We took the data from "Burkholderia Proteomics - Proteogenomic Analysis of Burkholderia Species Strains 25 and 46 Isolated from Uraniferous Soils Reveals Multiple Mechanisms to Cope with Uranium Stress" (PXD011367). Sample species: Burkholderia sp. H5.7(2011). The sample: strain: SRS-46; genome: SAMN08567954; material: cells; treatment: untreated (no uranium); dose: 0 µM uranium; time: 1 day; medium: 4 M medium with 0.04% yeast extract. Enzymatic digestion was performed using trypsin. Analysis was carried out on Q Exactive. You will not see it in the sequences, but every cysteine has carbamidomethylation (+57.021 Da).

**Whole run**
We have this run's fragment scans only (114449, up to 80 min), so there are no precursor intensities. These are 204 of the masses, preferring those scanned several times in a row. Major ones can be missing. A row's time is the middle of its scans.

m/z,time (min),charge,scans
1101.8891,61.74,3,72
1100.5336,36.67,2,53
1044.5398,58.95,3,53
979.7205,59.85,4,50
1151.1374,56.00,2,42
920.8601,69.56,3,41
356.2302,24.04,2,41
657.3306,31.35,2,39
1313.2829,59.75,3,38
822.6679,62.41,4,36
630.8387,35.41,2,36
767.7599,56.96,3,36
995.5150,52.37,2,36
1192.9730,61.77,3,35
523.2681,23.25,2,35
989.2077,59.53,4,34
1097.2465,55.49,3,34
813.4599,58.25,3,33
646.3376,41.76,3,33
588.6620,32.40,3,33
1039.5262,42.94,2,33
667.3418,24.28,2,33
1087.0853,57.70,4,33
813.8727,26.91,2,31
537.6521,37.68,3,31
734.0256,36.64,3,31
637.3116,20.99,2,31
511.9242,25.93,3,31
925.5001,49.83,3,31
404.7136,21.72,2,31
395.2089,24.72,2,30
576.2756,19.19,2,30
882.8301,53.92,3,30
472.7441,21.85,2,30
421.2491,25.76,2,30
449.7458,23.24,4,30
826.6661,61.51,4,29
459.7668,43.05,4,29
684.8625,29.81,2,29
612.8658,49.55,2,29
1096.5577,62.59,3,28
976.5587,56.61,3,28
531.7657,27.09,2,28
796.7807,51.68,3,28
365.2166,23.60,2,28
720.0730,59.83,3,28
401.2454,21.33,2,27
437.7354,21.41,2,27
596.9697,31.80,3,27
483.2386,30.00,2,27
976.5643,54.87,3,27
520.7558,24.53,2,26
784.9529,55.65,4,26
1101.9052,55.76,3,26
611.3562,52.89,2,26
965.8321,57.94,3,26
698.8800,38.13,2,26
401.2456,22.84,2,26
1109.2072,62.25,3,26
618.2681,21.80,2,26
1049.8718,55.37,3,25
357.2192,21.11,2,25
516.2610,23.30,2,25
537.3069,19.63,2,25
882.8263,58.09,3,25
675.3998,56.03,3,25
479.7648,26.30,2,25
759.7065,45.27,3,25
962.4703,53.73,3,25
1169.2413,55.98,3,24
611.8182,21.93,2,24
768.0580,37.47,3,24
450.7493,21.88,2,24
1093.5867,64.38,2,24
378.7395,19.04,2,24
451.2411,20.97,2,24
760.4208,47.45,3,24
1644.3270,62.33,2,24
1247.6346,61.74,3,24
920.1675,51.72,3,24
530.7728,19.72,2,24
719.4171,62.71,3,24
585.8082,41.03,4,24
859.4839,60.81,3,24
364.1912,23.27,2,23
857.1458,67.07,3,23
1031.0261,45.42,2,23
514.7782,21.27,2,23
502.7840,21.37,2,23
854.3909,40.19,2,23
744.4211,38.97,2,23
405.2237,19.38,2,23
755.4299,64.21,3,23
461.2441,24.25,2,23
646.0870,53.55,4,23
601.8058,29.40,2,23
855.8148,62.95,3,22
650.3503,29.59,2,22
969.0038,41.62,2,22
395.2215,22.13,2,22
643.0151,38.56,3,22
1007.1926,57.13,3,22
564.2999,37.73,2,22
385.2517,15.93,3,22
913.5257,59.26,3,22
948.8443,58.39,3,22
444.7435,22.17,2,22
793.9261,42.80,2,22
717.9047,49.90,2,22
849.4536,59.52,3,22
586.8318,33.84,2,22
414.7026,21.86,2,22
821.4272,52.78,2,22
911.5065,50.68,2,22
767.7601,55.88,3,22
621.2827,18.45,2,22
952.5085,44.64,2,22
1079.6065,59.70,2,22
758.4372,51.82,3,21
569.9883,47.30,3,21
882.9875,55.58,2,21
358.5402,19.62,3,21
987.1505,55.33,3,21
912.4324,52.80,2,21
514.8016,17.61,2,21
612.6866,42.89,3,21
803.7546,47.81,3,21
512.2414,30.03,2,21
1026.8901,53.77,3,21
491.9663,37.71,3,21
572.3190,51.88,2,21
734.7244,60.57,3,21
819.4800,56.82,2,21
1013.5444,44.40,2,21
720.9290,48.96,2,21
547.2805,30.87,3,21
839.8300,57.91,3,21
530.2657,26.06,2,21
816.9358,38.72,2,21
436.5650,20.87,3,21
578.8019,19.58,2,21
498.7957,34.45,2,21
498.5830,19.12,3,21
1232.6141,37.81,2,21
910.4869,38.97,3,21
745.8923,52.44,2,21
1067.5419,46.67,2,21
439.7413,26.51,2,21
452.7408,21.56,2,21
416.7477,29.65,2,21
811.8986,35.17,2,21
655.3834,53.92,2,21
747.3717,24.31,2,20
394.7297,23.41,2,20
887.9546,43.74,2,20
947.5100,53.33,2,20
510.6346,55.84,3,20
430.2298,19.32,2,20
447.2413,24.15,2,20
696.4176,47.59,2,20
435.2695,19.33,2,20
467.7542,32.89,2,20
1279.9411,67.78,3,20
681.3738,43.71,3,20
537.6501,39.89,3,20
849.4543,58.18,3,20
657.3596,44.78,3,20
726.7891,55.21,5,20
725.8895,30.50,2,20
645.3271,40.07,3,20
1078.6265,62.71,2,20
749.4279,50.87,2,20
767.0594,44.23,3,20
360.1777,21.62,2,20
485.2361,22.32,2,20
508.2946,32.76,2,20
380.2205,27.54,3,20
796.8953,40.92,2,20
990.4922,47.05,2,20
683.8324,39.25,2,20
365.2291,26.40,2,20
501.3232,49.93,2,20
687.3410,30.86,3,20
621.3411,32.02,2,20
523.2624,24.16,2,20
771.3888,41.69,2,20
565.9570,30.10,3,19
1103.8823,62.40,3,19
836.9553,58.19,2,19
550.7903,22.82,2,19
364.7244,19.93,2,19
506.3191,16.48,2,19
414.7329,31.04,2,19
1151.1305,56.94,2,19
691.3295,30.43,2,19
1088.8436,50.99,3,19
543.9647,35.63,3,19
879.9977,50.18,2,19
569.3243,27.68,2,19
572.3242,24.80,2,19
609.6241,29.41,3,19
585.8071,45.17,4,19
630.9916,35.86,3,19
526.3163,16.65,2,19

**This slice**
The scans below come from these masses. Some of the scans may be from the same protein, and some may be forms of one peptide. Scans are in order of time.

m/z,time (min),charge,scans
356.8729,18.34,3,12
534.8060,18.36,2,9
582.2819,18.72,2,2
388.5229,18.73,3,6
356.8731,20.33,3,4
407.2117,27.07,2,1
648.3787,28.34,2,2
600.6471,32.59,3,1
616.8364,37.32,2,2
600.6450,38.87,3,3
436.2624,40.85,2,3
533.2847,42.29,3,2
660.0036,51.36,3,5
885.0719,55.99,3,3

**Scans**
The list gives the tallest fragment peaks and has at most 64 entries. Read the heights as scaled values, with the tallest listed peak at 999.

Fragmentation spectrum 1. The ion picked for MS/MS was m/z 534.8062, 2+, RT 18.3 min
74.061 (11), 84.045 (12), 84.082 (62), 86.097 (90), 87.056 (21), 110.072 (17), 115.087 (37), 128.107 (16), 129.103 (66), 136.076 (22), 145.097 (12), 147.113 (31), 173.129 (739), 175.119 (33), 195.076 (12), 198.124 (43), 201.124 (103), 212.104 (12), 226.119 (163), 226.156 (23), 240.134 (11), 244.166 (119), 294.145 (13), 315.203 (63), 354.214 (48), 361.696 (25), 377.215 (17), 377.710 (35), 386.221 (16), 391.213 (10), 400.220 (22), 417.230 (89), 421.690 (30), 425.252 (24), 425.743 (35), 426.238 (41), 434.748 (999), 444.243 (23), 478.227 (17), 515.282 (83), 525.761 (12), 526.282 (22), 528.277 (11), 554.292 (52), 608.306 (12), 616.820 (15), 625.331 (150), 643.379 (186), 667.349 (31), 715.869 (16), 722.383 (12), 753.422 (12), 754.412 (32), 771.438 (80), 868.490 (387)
Match: SIPQKAEAPK
Confidence in the match: secure
Protein: Alcohol dehydrogenase (BGV66_04790, A0ABD6Q8W2, Burkholderia ubonensis)
Peaks accounted for:
434.748 → y8++
173.129 → a2
868.490 → y8
643.379 → y6
226.119 → internal PQ
625.331 → internal PQKAEA
244.166 → y2
201.124 → b2
86.097 → Imm-L/I
515.282 → y5
771.438 → y7
129.103 → y1-H2O
315.203 → y3
84.082 → Imm-K-NH3
554.292 → internal PQKAE
354.214 → internal PQK
198.124 → internal PQ-CO
426.238 → b4
425.743 → y8-H2O++
377.710 → b7++
754.412 → b7
147.113 → y1
425.252 → internal PQKA
226.156 → y2-H2O
444.243 → y4
400.220 → internal KAEA
377.215 → y7-H2O++
386.221 → y7++
84.045 → Imm-E-H2O
753.422 → y7-H2O

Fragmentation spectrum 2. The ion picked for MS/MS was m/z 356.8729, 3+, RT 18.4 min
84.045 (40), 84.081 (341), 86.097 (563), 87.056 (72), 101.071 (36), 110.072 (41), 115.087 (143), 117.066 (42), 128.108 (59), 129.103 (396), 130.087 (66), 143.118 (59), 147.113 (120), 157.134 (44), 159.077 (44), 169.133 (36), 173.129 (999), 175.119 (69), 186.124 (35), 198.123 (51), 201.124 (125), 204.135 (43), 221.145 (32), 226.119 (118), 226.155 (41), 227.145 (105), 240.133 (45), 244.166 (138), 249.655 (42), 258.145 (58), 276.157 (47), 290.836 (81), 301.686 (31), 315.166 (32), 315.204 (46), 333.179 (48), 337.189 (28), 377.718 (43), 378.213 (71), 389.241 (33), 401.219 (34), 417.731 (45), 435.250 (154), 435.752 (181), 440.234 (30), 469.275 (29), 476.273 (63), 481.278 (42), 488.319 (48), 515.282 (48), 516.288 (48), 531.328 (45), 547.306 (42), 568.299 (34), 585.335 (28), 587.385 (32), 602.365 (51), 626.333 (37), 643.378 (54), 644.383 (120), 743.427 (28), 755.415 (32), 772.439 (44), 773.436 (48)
The same neutral mass as scan 1, in a different charge state and at about the same time. The peaks in common include that scan's b2, y1, y2, y3, y5 and y6.
Match: SIPQKAEAPK
Confidence in the match: secure
Protein: Alcohol dehydrogenase (BGV66_04790, A0ABD6Q8W2, Burkholderia ubonensis)
Peaks accounted for:
173.129 → a2
86.097 → Imm-L/I
129.103 → y1-H2O
84.081 → Imm-K-NH3
244.166 → y2
201.124 → b2
147.113 → y1
130.087 → y1-NH3
258.145 → y5++
643.378 → y6
515.282 → y5
315.204 → y3
226.155 → y2-H2O
84.045 → Imm-E-H2O
101.071 → Imm-Q

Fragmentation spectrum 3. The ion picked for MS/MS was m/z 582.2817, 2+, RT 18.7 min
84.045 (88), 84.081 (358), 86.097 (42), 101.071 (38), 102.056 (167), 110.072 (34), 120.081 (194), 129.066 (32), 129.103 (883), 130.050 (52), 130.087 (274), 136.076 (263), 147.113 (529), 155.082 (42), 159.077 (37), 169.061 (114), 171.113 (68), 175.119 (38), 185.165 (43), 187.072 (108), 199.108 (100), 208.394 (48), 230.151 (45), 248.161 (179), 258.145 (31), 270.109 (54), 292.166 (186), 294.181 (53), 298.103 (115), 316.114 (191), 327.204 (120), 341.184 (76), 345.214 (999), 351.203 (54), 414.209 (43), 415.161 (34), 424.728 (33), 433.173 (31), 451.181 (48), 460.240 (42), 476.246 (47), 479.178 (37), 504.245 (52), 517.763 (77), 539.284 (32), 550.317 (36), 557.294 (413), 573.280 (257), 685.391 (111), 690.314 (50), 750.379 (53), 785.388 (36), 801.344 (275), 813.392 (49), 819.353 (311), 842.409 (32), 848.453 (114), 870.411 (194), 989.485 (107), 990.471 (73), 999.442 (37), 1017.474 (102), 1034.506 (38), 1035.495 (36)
Match: EGEYKPDPTK
Confidence in the match: secure
Protein: Alcohol dehydrogenase (BGV66_04790, A0ABD6Q8W2, Burkholderia ubonensis)
Peaks accounted for:
345.214 → y3
129.103 → y1-H2O
147.113 → y1
557.294 → y5
84.081 → Imm-K-NH3
819.353 → b7
801.344 → b7-H2O
130.087 → y1-NH3
136.076 → Imm-Y
573.280 → p-H2O++
316.114 → b3
292.166 → internal YK
248.161 → y2
102.056 → a1
327.204 → y3-H2O
298.103 → b3-H2O
169.061 → b2-H2O
848.453 → y7
685.391 → y6
187.072 → b2
199.108 → internal PT
84.045 → Imm-E-H2O
517.763 → y9++
341.184 → internal KPD
171.113 → internal PT-CO
504.245 → internal YKPD
451.181 → a4
230.151 → y2-H2O
460.240 → y4
159.077 → a2
479.178 → b4
999.442 → b9-H2O
424.728 → y7++
539.284 → y5-H2O

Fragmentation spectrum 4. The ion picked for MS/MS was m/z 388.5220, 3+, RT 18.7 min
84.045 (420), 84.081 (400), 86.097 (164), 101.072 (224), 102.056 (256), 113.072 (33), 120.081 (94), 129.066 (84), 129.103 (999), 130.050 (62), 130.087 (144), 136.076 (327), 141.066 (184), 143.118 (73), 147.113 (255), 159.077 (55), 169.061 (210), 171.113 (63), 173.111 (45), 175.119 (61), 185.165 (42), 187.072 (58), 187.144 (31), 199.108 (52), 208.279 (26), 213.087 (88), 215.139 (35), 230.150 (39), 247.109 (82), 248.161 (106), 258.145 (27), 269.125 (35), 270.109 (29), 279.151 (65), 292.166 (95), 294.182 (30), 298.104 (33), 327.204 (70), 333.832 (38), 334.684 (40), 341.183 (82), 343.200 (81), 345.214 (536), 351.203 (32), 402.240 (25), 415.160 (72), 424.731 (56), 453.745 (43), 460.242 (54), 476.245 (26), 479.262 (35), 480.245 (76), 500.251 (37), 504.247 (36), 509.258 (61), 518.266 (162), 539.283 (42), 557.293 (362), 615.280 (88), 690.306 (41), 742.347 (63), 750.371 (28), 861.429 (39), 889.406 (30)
Same neutral mass as scan 3, in a different charge state and at about the same time. The peaks in common include that scan's b2, y1, y2, y3, y4, y5 and y7++.
Match: EGEYKPDPTK
Confidence in the match: secure
Protein: Alcohol dehydrogenase (BGV66_04790, A0ABD6Q8W2, Burkholderia ubonensis)
Peaks accounted for:
129.103 → y1-H2O
345.214 → y3
84.045 → Imm-E-H2O
84.081 → Imm-K-NH3
557.293 → y5
136.076 → Imm-Y
102.056 → a1
147.113 → y1
169.061 → b2-H2O
130.087 → y1-NH3
248.161 → y2
292.166 → internal YK
213.087 → internal PD
341.183 → internal KPD
343.200 → y6++
480.245 → y8-H2O++
327.204 → y3-H2O
279.151 → y5++
171.113 → internal PT-CO
187.072 → b2
424.731 → y7++
159.077 → a2
460.242 → y4
199.108 → internal PT
173.111 → y3++
539.283 → y5-H2O
334.684 → y6-NH3++
230.150 → y2-H2O
504.247 → internal YKPD
298.104 → b3-H2O

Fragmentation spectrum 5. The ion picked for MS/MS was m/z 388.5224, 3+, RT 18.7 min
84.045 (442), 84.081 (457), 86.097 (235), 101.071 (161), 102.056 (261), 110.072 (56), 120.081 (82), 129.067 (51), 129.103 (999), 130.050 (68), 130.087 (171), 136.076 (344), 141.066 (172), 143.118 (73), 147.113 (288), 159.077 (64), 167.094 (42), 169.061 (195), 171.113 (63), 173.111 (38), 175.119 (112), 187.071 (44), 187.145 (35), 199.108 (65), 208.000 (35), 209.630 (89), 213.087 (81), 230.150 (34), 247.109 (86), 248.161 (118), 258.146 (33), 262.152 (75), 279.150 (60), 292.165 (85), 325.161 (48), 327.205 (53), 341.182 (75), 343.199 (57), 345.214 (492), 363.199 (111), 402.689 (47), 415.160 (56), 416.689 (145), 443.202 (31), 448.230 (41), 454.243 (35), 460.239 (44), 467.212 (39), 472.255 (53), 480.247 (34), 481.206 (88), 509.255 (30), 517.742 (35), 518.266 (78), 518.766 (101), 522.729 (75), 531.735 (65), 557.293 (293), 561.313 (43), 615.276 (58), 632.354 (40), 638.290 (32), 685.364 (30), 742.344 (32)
The same precursor as scan 4 and at about the same time. Shared peaks include scan 4's y1, y2, y3, y3++, y4, y5, y5++ and y6++.
Match: EGEYKPDPTK
Confidence in the match: secure
Protein: Alcohol dehydrogenase (BGV66_04790, A0ABD6Q8W2, Burkholderia ubonensis)
Peaks accounted for:
129.103 → y1-H2O
345.214 → y3
84.081 → Imm-K-NH3
84.045 → Imm-E-H2O
136.076 → Imm-Y
557.293 → y5
147.113 → y1
102.056 → a1
169.061 → b2-H2O
130.087 → y1-NH3
248.161 → y2
518.266 → internal EYKP
341.182 → internal KPD
159.077 → a2
279.150 → y5++
343.199 → y6++
327.205 → y3-H2O
187.071 → b2
460.239 → y4
173.111 → y3++
230.150 → y2-H2O
480.247 → y8-H2O++

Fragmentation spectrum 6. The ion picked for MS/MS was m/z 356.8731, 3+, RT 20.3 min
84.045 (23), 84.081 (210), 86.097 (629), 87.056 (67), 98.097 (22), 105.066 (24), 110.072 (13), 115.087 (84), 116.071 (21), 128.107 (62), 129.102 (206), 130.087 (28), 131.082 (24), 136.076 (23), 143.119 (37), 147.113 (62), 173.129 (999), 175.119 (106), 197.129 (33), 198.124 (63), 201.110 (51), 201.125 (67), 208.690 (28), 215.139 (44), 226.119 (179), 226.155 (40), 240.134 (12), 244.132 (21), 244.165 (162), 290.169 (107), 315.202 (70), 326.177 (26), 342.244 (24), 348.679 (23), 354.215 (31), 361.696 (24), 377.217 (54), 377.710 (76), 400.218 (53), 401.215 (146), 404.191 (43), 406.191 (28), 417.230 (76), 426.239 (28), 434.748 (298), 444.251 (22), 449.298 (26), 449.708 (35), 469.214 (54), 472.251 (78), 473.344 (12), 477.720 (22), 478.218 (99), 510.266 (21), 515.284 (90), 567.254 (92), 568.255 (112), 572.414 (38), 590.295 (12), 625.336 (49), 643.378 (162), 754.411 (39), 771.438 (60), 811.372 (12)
Same neutral mass as scan 1, at another charge, but 2 min later. Shared peaks include that scan's y1, y2, y3, y4, y5, y6, y7 and y8++.
Match: SIPQKAEAPK
Confidence in the match: secure
Protein: Alcohol dehydrogenase (BGV66_04790, A0ABD6Q8W2, Burkholderia ubonensis)
Peaks accounted for:
173.129 → a2
86.097 → Imm-L/I
434.748 → y8++
84.081 → Imm-K-NH3
129.102 → y1-H2O
226.119 → internal PQ
643.378 → y6
244.165 → y2
290.169 → y8+++
515.284 → y5
377.710 → b7++
315.202 → y3
201.125 → b2
198.124 → internal PQ-CO
147.113 → y1
771.438 → y7
377.217 → y7-H2O++
400.218 → internal KAEA
625.336 → internal PQKAEA
226.155 → y2-H2O
754.411 → b7
354.215 → internal PQK
426.239 → b4
130.087 → y1-NH3
84.045 → Imm-E-H2O
444.251 → y4

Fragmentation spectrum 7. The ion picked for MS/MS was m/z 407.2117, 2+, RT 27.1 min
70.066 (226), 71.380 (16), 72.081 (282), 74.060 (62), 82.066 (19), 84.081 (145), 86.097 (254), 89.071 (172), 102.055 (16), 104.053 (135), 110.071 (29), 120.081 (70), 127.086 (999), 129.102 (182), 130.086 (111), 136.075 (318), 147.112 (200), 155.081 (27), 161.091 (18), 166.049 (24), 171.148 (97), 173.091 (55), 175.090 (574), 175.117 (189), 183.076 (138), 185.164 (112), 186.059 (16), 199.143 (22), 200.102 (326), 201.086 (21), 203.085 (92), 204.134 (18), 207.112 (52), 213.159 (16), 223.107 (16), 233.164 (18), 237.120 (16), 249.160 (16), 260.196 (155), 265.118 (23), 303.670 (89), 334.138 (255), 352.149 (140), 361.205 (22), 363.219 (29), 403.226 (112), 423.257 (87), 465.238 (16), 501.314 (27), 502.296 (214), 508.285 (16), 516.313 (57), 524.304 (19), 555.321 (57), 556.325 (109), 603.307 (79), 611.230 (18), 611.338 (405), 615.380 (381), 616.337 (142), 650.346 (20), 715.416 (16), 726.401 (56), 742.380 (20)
Match: AMSTYLK
Confidence in the match: secure
Protein: Alcohol dehydrogenase (BGV66_04790, A0ABD6Q8W2, Burkholderia ubonensis)
Peaks accounted for:
175.090 → a2
611.338 → y5
136.075 → Imm-Y
334.138 → internal STY-H2O
86.097 → Imm-L/I
147.112 → y1
129.102 → y1-H2O
260.196 → y2
84.081 → Imm-K-NH3
352.149 → internal STY
104.053 → Imm-M
130.086 → y1-NH3
203.085 → b2
423.257 → y3
74.060 → Imm-T
742.380 → y6
524.304 → y4

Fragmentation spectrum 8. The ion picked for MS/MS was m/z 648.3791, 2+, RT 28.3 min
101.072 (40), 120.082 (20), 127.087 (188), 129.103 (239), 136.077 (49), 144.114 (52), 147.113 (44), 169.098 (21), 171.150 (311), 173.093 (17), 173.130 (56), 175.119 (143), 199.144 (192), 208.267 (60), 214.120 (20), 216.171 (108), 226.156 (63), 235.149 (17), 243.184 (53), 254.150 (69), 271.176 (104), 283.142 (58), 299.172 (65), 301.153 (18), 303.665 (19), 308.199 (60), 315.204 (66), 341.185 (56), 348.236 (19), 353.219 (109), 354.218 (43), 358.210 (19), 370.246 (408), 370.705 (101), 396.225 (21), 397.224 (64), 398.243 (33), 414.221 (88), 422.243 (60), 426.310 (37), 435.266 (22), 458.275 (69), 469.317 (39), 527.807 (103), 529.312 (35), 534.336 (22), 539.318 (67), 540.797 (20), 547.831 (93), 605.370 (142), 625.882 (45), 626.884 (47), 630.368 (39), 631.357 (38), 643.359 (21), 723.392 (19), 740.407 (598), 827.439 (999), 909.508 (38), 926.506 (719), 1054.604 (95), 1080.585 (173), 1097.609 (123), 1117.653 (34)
Match: VVK[+43.0058]VSPNASPVR
Confidence in the match: probable
Protein: RNA-binding protein (WK67_09715, A0AAU8UFM3, Burkholderia ubonensis)
Peaks accounted for:
827.439 → y8
926.506 → y9
740.407 → y7
370.246 → b3
171.150 → a2
199.144 → b2
1080.585 → y10-NH3
175.119 → y1
1097.609 → y10
353.219 → b3-NH3
271.176 → internal VK[+43.0058]
370.705 → y7++
414.221 → y8++
458.275 → y4
539.318 → b5-NH3
283.142 → internal PNA
243.184 → internal VK[+43.0058]-CO
354.218 → y3-NH3
469.317 → b4
529.312 → y5
643.359 → y6
540.797 → y10-NH3++
358.210 → internal K[+43.0058]VS

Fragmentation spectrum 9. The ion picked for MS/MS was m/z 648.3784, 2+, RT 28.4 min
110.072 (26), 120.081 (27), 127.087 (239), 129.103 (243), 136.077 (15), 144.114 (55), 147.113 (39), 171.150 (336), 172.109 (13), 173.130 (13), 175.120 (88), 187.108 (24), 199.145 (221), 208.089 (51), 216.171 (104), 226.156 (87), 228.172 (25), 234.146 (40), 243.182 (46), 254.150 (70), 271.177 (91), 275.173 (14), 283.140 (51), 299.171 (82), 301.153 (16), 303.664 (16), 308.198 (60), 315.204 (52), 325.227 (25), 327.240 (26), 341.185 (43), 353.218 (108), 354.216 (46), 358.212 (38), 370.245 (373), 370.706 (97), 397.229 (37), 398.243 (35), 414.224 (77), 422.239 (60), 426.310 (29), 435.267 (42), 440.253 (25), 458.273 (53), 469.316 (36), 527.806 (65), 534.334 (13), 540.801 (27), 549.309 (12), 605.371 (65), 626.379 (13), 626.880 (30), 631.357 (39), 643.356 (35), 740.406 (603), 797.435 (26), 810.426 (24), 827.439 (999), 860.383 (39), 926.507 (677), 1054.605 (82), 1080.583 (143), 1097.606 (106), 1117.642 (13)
Same precursor as scan 8 and at about the same time. The peaks in common include scan 8's y4, y6, y7, y7++, y8, y8++, y9 and y10.
Match: VVK[+43.0058]VSPNASPVR
Confidence in the match: probable
Protein: RNA-binding protein (WK67_09715, A0AAU8UFM3, Burkholderia ubonensis)
Peaks accounted for:
827.439 → y8
926.507 → y9
740.406 → y7
370.245 → b3
171.150 → a2
199.145 → b2
1080.583 → y10-NH3
353.218 → b3-NH3
1097.606 → y10
370.706 → y7++
271.177 → internal VK[+43.0058]
175.120 → y1
414.224 → y8++
458.273 → y4
283.140 → internal PNA
243.182 → internal VK[+43.0058]-CO
354.216 → y3-NH3
358.212 → internal K[+43.0058]VS
469.316 → b4
643.356 → y6
540.801 → y10-NH3++
187.108 → internal VS
549.309 → y10++

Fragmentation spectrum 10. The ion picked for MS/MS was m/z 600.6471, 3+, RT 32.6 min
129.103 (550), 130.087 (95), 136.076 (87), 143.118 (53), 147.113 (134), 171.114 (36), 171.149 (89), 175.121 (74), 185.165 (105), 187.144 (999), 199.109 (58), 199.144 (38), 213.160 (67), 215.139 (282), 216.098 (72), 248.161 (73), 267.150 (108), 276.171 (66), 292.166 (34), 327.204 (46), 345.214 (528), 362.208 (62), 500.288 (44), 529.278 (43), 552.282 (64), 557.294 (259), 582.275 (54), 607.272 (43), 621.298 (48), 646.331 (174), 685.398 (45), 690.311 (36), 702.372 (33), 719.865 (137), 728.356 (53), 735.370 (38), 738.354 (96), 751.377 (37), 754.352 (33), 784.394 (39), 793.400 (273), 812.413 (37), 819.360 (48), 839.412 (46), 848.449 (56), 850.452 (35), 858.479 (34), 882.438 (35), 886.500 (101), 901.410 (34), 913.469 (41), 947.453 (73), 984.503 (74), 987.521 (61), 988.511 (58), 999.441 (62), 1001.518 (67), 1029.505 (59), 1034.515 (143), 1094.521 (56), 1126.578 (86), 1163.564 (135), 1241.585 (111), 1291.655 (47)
Compared with scan 3, this peptide measures about 636.37 Da heavier. Shared peaks include that scan's y1, y2, y3, y5 and y7.
Match: TLFFKEGEYKPDPTK
Confidence in the match: secure
Protein: Alcohol dehydrogenase (BGV66_04790, A0ABD6Q8W2, Burkholderia ubonensis)
Peaks accounted for:
187.144 → a2
129.103 → y1-H2O
345.214 → y3
215.139 → b2
793.400 → y13++
557.294 → y5
646.331 → y11++
1034.515 → y9
719.865 → y12++
1163.564 → y10
147.113 → y1
130.087 → y1-NH3
136.076 → Imm-Y
248.161 → y2
276.171 → internal FK
552.282 → internal FFKE
362.208 → b3
199.109 → internal PT
848.449 → y7
728.356 → b12++
1291.655 → y11
327.204 → y3-H2O
784.394 → y13-H2O++
171.114 → internal PT-CO
292.166 → internal YK

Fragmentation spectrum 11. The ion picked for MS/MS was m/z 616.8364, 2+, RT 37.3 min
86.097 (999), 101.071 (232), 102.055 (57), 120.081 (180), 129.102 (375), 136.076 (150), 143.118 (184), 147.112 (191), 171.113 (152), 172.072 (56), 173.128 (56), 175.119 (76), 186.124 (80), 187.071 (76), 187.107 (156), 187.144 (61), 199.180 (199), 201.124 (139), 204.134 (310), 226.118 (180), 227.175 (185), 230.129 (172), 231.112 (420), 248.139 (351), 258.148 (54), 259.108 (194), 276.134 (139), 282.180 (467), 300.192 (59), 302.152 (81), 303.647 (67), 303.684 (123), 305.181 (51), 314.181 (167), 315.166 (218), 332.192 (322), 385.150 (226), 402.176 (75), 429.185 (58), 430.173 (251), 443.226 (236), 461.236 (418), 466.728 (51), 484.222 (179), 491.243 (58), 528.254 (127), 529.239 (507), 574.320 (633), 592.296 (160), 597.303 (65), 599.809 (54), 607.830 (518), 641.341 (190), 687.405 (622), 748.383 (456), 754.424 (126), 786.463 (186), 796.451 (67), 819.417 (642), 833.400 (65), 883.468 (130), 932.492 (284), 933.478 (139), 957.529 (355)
Match: QFGNVLLEQGK
Confidence in the match: secure
Protein: Alcohol dehydrogenase (BGV66_04790, A0ABD6Q8W2, Burkholderia ubonensis)
Peaks accounted for:
86.097 → Imm-L/I
574.320 → y5
687.405 → y6
607.830 → p-H2O++
529.239 → b5-NH3
461.236 → y4
129.102 → y1-H2O
957.529 → y9
248.139 → a2
332.192 → y3
204.134 → y2
430.173 → b4-NH3
443.226 → y4-H2O
101.071 → a1
315.166 → y3-NH3
199.180 → internal LL-CO
259.108 → b2-NH3
147.112 → y1
641.341 → b6-H2O
786.463 → y7
227.175 → internal LL
120.081 → Imm-F
314.181 → y3-H2O
187.107 → y2-NH3
276.134 → b2
883.468 → b8-H2O
528.254 → b5-H2O
754.424 → b7-H2O
186.124 → y2-H2O
429.185 → b4-H2O
102.055 → Imm-E
172.072 → internal GN
Apparently also in the isolation window: VSLIAGVTADASK/2 at m/z 616.35, with b3 300.192, y3 305.181, y5 491.243, y6 592.296, y8 748.383, y9 819.417

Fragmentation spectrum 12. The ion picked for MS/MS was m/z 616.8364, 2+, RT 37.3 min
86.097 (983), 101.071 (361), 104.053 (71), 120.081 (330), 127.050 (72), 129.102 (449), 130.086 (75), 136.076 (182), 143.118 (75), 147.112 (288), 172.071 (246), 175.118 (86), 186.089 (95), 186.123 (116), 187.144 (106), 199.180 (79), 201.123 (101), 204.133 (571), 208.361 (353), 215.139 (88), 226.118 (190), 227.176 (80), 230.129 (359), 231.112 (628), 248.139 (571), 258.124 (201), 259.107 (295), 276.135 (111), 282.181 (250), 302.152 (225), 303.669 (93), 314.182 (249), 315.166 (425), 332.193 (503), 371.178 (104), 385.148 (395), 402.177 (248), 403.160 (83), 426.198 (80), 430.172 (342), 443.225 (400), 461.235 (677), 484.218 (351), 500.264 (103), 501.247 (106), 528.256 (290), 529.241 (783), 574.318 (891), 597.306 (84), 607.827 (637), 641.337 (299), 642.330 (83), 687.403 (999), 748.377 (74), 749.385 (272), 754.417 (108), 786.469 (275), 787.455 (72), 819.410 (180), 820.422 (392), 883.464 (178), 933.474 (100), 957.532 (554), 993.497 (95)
The same precursor as scan 11 and at about the same time. The peaks in common include scan 11's y1, y2, y3, y4, y5, y6, y7 and y9.
Match: QFGNVLLEQGK
Confidence in the match: secure
Protein: Alcohol dehydrogenase (BGV66_04790, A0ABD6Q8W2, Burkholderia ubonensis)
Peaks accounted for:
687.403 → y6
86.097 → Imm-L/I
574.318 → y5
529.241 → b5-NH3
461.235 → y4
607.827 → p-H2O++
248.139 → a2
204.133 → y2
957.532 → y9
332.193 → y3
129.102 → y1-H2O
315.166 → y3-NH3
443.225 → y4-H2O
101.071 → a1
430.172 → b4-NH3
120.081 → Imm-F
641.337 → b6-H2O
259.107 → b2-NH3
528.256 → b5-H2O
147.112 → y1
786.469 → y7
314.182 → y3-H2O
172.071 → internal GN
258.124 → b2-H2O
883.464 → b8-H2O
186.123 → y2-H2O
276.135 → b2
754.417 → b7-H2O
227.176 → internal LL
199.180 → internal LL-CO
130.086 → y1-NH3

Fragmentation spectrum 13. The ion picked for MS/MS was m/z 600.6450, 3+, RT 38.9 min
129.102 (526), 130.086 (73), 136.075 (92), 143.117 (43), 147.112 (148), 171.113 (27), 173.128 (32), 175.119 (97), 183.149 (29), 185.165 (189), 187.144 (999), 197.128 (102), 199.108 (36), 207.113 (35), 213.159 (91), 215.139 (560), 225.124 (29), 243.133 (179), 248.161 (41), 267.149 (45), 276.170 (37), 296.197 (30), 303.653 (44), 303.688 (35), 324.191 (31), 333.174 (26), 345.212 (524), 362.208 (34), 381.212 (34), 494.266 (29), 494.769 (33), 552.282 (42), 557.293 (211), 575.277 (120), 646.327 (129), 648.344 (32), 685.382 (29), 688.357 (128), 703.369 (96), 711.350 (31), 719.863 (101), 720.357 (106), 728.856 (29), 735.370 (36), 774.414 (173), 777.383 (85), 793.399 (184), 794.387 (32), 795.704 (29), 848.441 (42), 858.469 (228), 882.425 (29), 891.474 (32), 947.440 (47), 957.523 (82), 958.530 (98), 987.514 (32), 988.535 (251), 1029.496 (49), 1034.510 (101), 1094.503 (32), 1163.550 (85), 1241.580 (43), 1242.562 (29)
The same precursor as scan 10, but 6 min later. Recurring here: scan 10's y3, y5, y7, y9, y10, y11++, y12++ and y13++.
Match: TLFFKEGEYKPDPTK
Confidence in the match: secure
Protein: Alcohol dehydrogenase (BGV66_04790, A0ABD6Q8W2, Burkholderia ubonensis)
Peaks accounted for:
187.144 → a2
215.139 → b2
129.102 → y1-H2O
345.212 → y3
557.293 → y5
793.399 → y13++
147.112 → y1
646.327 → y11++
197.128 → b2-H2O
719.863 → y12++
1034.510 → y9
136.075 → Imm-Y
1163.550 → y10
130.086 → y1-NH3
848.441 → y7
552.282 → internal FFKE
248.161 → y2
276.170 → internal FK
199.108 → internal PT
362.208 → b3
711.350 → y12-NH3++
685.382 → y6
171.113 → internal PT-CO

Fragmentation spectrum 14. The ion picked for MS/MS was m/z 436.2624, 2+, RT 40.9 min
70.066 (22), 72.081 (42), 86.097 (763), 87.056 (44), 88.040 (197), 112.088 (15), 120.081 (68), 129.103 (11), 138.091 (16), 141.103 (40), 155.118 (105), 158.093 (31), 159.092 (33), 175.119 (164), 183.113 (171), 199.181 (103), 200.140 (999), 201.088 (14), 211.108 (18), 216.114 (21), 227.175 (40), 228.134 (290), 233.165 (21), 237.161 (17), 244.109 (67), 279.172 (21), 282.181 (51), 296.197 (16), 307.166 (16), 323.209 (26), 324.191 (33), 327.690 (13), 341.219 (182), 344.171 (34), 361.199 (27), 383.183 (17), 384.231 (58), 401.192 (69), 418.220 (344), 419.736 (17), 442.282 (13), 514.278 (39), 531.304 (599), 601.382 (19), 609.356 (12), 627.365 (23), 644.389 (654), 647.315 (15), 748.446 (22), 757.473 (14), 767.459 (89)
Match: NLLIGWR
Confidence in the match: secure
Protein: Alcohol dehydrogenase (BGV66_04790, A0ABD6Q8W2, Burkholderia ubonensis)
Peaks accounted for:
200.140 → a2
86.097 → Imm-L/I
644.389 → y5
531.304 → y4
418.220 → y3
228.134 → b2
341.219 → b3
175.119 → y1
199.181 → internal LL-CO
401.192 → y3-NH3
244.109 → internal GW
87.056 → a1
227.175 → internal LL
514.278 → y4-NH3
344.171 → y2-NH3
324.191 → b3-NH3
159.092 → Imm-W
158.093 → y1-NH3
361.199 → y2
323.209 → b3-H2O
627.365 → y5-NH3
216.114 → internal GW-CO
211.108 → b2-NH3
112.088 → Imm-R-NH3
757.473 → y6

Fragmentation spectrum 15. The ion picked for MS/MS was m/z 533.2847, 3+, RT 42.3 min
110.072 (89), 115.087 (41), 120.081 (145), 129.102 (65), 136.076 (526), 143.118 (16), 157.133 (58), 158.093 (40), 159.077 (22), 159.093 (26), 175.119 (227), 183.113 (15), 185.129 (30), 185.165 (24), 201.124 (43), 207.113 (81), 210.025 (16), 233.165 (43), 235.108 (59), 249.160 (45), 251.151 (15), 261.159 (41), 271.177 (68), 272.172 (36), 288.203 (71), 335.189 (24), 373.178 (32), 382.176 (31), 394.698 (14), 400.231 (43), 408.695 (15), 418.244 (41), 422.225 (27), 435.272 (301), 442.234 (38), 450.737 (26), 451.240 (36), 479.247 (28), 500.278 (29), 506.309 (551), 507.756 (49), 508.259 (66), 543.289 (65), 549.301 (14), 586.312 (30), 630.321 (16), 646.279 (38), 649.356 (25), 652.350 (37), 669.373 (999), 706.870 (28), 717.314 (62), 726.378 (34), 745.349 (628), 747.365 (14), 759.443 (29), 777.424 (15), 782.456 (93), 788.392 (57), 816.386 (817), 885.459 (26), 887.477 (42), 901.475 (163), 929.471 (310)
Match: VTRADSDAIFAYLR
Confidence in the match: secure
Protein: Alcohol dehydrogenase (BGV66_04790, A0ABD6Q8W2, Burkholderia ubonensis)
Peaks accounted for:
669.373 → y5
816.386 → b8
745.349 → b7
136.076 → Imm-Y
929.471 → b9
175.119 → y1
901.475 → a9
120.081 → Imm-F
782.456 → y6
207.113 → internal AY-CO
288.203 → y2
271.177 → y2-NH3
543.289 → b5
235.108 → internal AY
157.133 → internal AI-CO
788.392 → a8
201.124 → b2
233.165 → internal IF-CO
261.159 → internal IF
158.093 → y1-NH3
652.350 → y5-NH3
373.178 → b7++
382.176 → internal FAY
185.129 → internal AI
335.189 → y5++
630.321 → b6
183.113 → b2-H2O
408.695 → b8++

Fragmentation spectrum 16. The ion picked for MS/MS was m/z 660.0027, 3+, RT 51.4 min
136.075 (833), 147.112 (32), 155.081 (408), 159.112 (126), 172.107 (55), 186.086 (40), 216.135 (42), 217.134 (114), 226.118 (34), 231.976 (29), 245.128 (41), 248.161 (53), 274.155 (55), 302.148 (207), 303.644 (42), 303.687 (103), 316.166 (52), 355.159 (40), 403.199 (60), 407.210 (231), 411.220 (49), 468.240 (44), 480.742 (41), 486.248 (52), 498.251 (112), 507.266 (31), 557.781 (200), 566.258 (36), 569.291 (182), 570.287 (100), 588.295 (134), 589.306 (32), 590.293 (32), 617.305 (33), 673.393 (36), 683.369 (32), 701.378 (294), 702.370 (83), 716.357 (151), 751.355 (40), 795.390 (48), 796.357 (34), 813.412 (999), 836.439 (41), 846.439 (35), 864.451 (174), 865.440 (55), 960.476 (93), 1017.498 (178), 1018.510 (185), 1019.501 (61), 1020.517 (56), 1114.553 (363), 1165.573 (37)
Match: SKDGSLLYPGFPFASYTK
Confidence in the match: secure
Protein: Alcohol dehydrogenase (BGV66_04790, A0ABD6Q8W2, Burkholderia ubonensis)
Peaks accounted for:
813.412 → y7
136.075 → Imm-Y
155.081 → internal PG
1114.553 → y10
701.378 → b7
407.210 → y7++
302.148 → internal PGF
557.781 → y10++
1018.510 → b10
569.291 → y5
1017.498 → y9
864.451 → b8
716.357 → y6
588.295 → b6
217.134 → internal FP-CO
498.251 → y4
570.287 → b6-H2O
960.476 → y8
248.161 → y2
316.166 → internal PFA
411.220 → y3
795.390 → y7-H2O
216.135 → b2
480.742 → y8++
245.128 → internal FP
1165.573 → b11
566.258 → internal PFASY
846.439 → b8-H2O
617.305 → internal PGFPFA
683.369 → b7-H2O
147.112 → y1

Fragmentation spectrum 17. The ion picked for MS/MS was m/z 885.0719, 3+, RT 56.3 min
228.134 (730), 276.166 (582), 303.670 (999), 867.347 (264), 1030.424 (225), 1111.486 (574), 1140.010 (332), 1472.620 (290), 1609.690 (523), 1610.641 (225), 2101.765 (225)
Match: GAVFGPMADVVHNSLQYMTDEDTR
Confidence in the match: probable
Protein: Alcohol dehydrogenase (BGV66_04790, A0ABD6Q8W2, Burkholderia ubonensis)
Peaks accounted for:
228.134 → b3
276.166 → y2
1111.486 → y19++
1609.690 → y13
1140.010 → y20++
1472.620 → y12
867.347 → y7
1030.424 → y8

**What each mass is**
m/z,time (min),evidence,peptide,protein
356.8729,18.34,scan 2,SIPQKAEAPK,Alcohol dehydrogenase (A0ABD6Q8W2)
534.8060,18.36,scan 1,SIPQKAEAPK,Alcohol dehydrogenase (A0ABD6Q8W2)
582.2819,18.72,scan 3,EGEYKPDPTK,Alcohol dehydrogenase (A0ABD6Q8W2)
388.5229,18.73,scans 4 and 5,EGEYKPDPTK,Alcohol dehydrogenase (A0ABD6Q8W2)
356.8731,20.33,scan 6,SIPQKAEAPK,Alcohol dehydrogenase (A0ABD6Q8W2)
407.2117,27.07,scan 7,AMSTYLK,Alcohol dehydrogenase (A0ABD6Q8W2)
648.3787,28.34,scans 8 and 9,VVK[+43.0058]VSPNASPVR,RNA-binding protein (A0AAU8UFM3)
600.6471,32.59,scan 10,TLFFKEGEYKPDPTK,Alcohol dehydrogenase (A0ABD6Q8W2)
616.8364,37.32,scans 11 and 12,QFGNVLLEQGK,Alcohol dehydrogenase (A0ABD6Q8W2)
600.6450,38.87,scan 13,TLFFKEGEYKPDPTK,Alcohol dehydrogenase (A0ABD6Q8W2)
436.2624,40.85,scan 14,NLLIGWR,Alcohol dehydrogenase (A0ABD6Q8W2)
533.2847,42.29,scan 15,VTRADSDAIFAYLR,Alcohol dehydrogenase (A0ABD6Q8W2)
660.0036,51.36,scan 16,SKDGSLLYPGFPFASYTK,Alcohol dehydrogenase (A0ABD6Q8W2)
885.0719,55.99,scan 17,GAVFGPMADVVHNSLQYMTDEDTR,Alcohol dehydrogenase (A0ABD6Q8W2)

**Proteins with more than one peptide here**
- Scans 1, 2, 3, 4, 5, 6, 7, 10, 11, 12, 13, 14, 15, 16 and 17: 9 peptides of Alcohol dehydrogenase (BGV66_04790, A0ABD6Q8W2, Burkholderia ubonensis). These scans cover residues 115-146, 168-189, 268-308 and 317-327 of its 432 residues.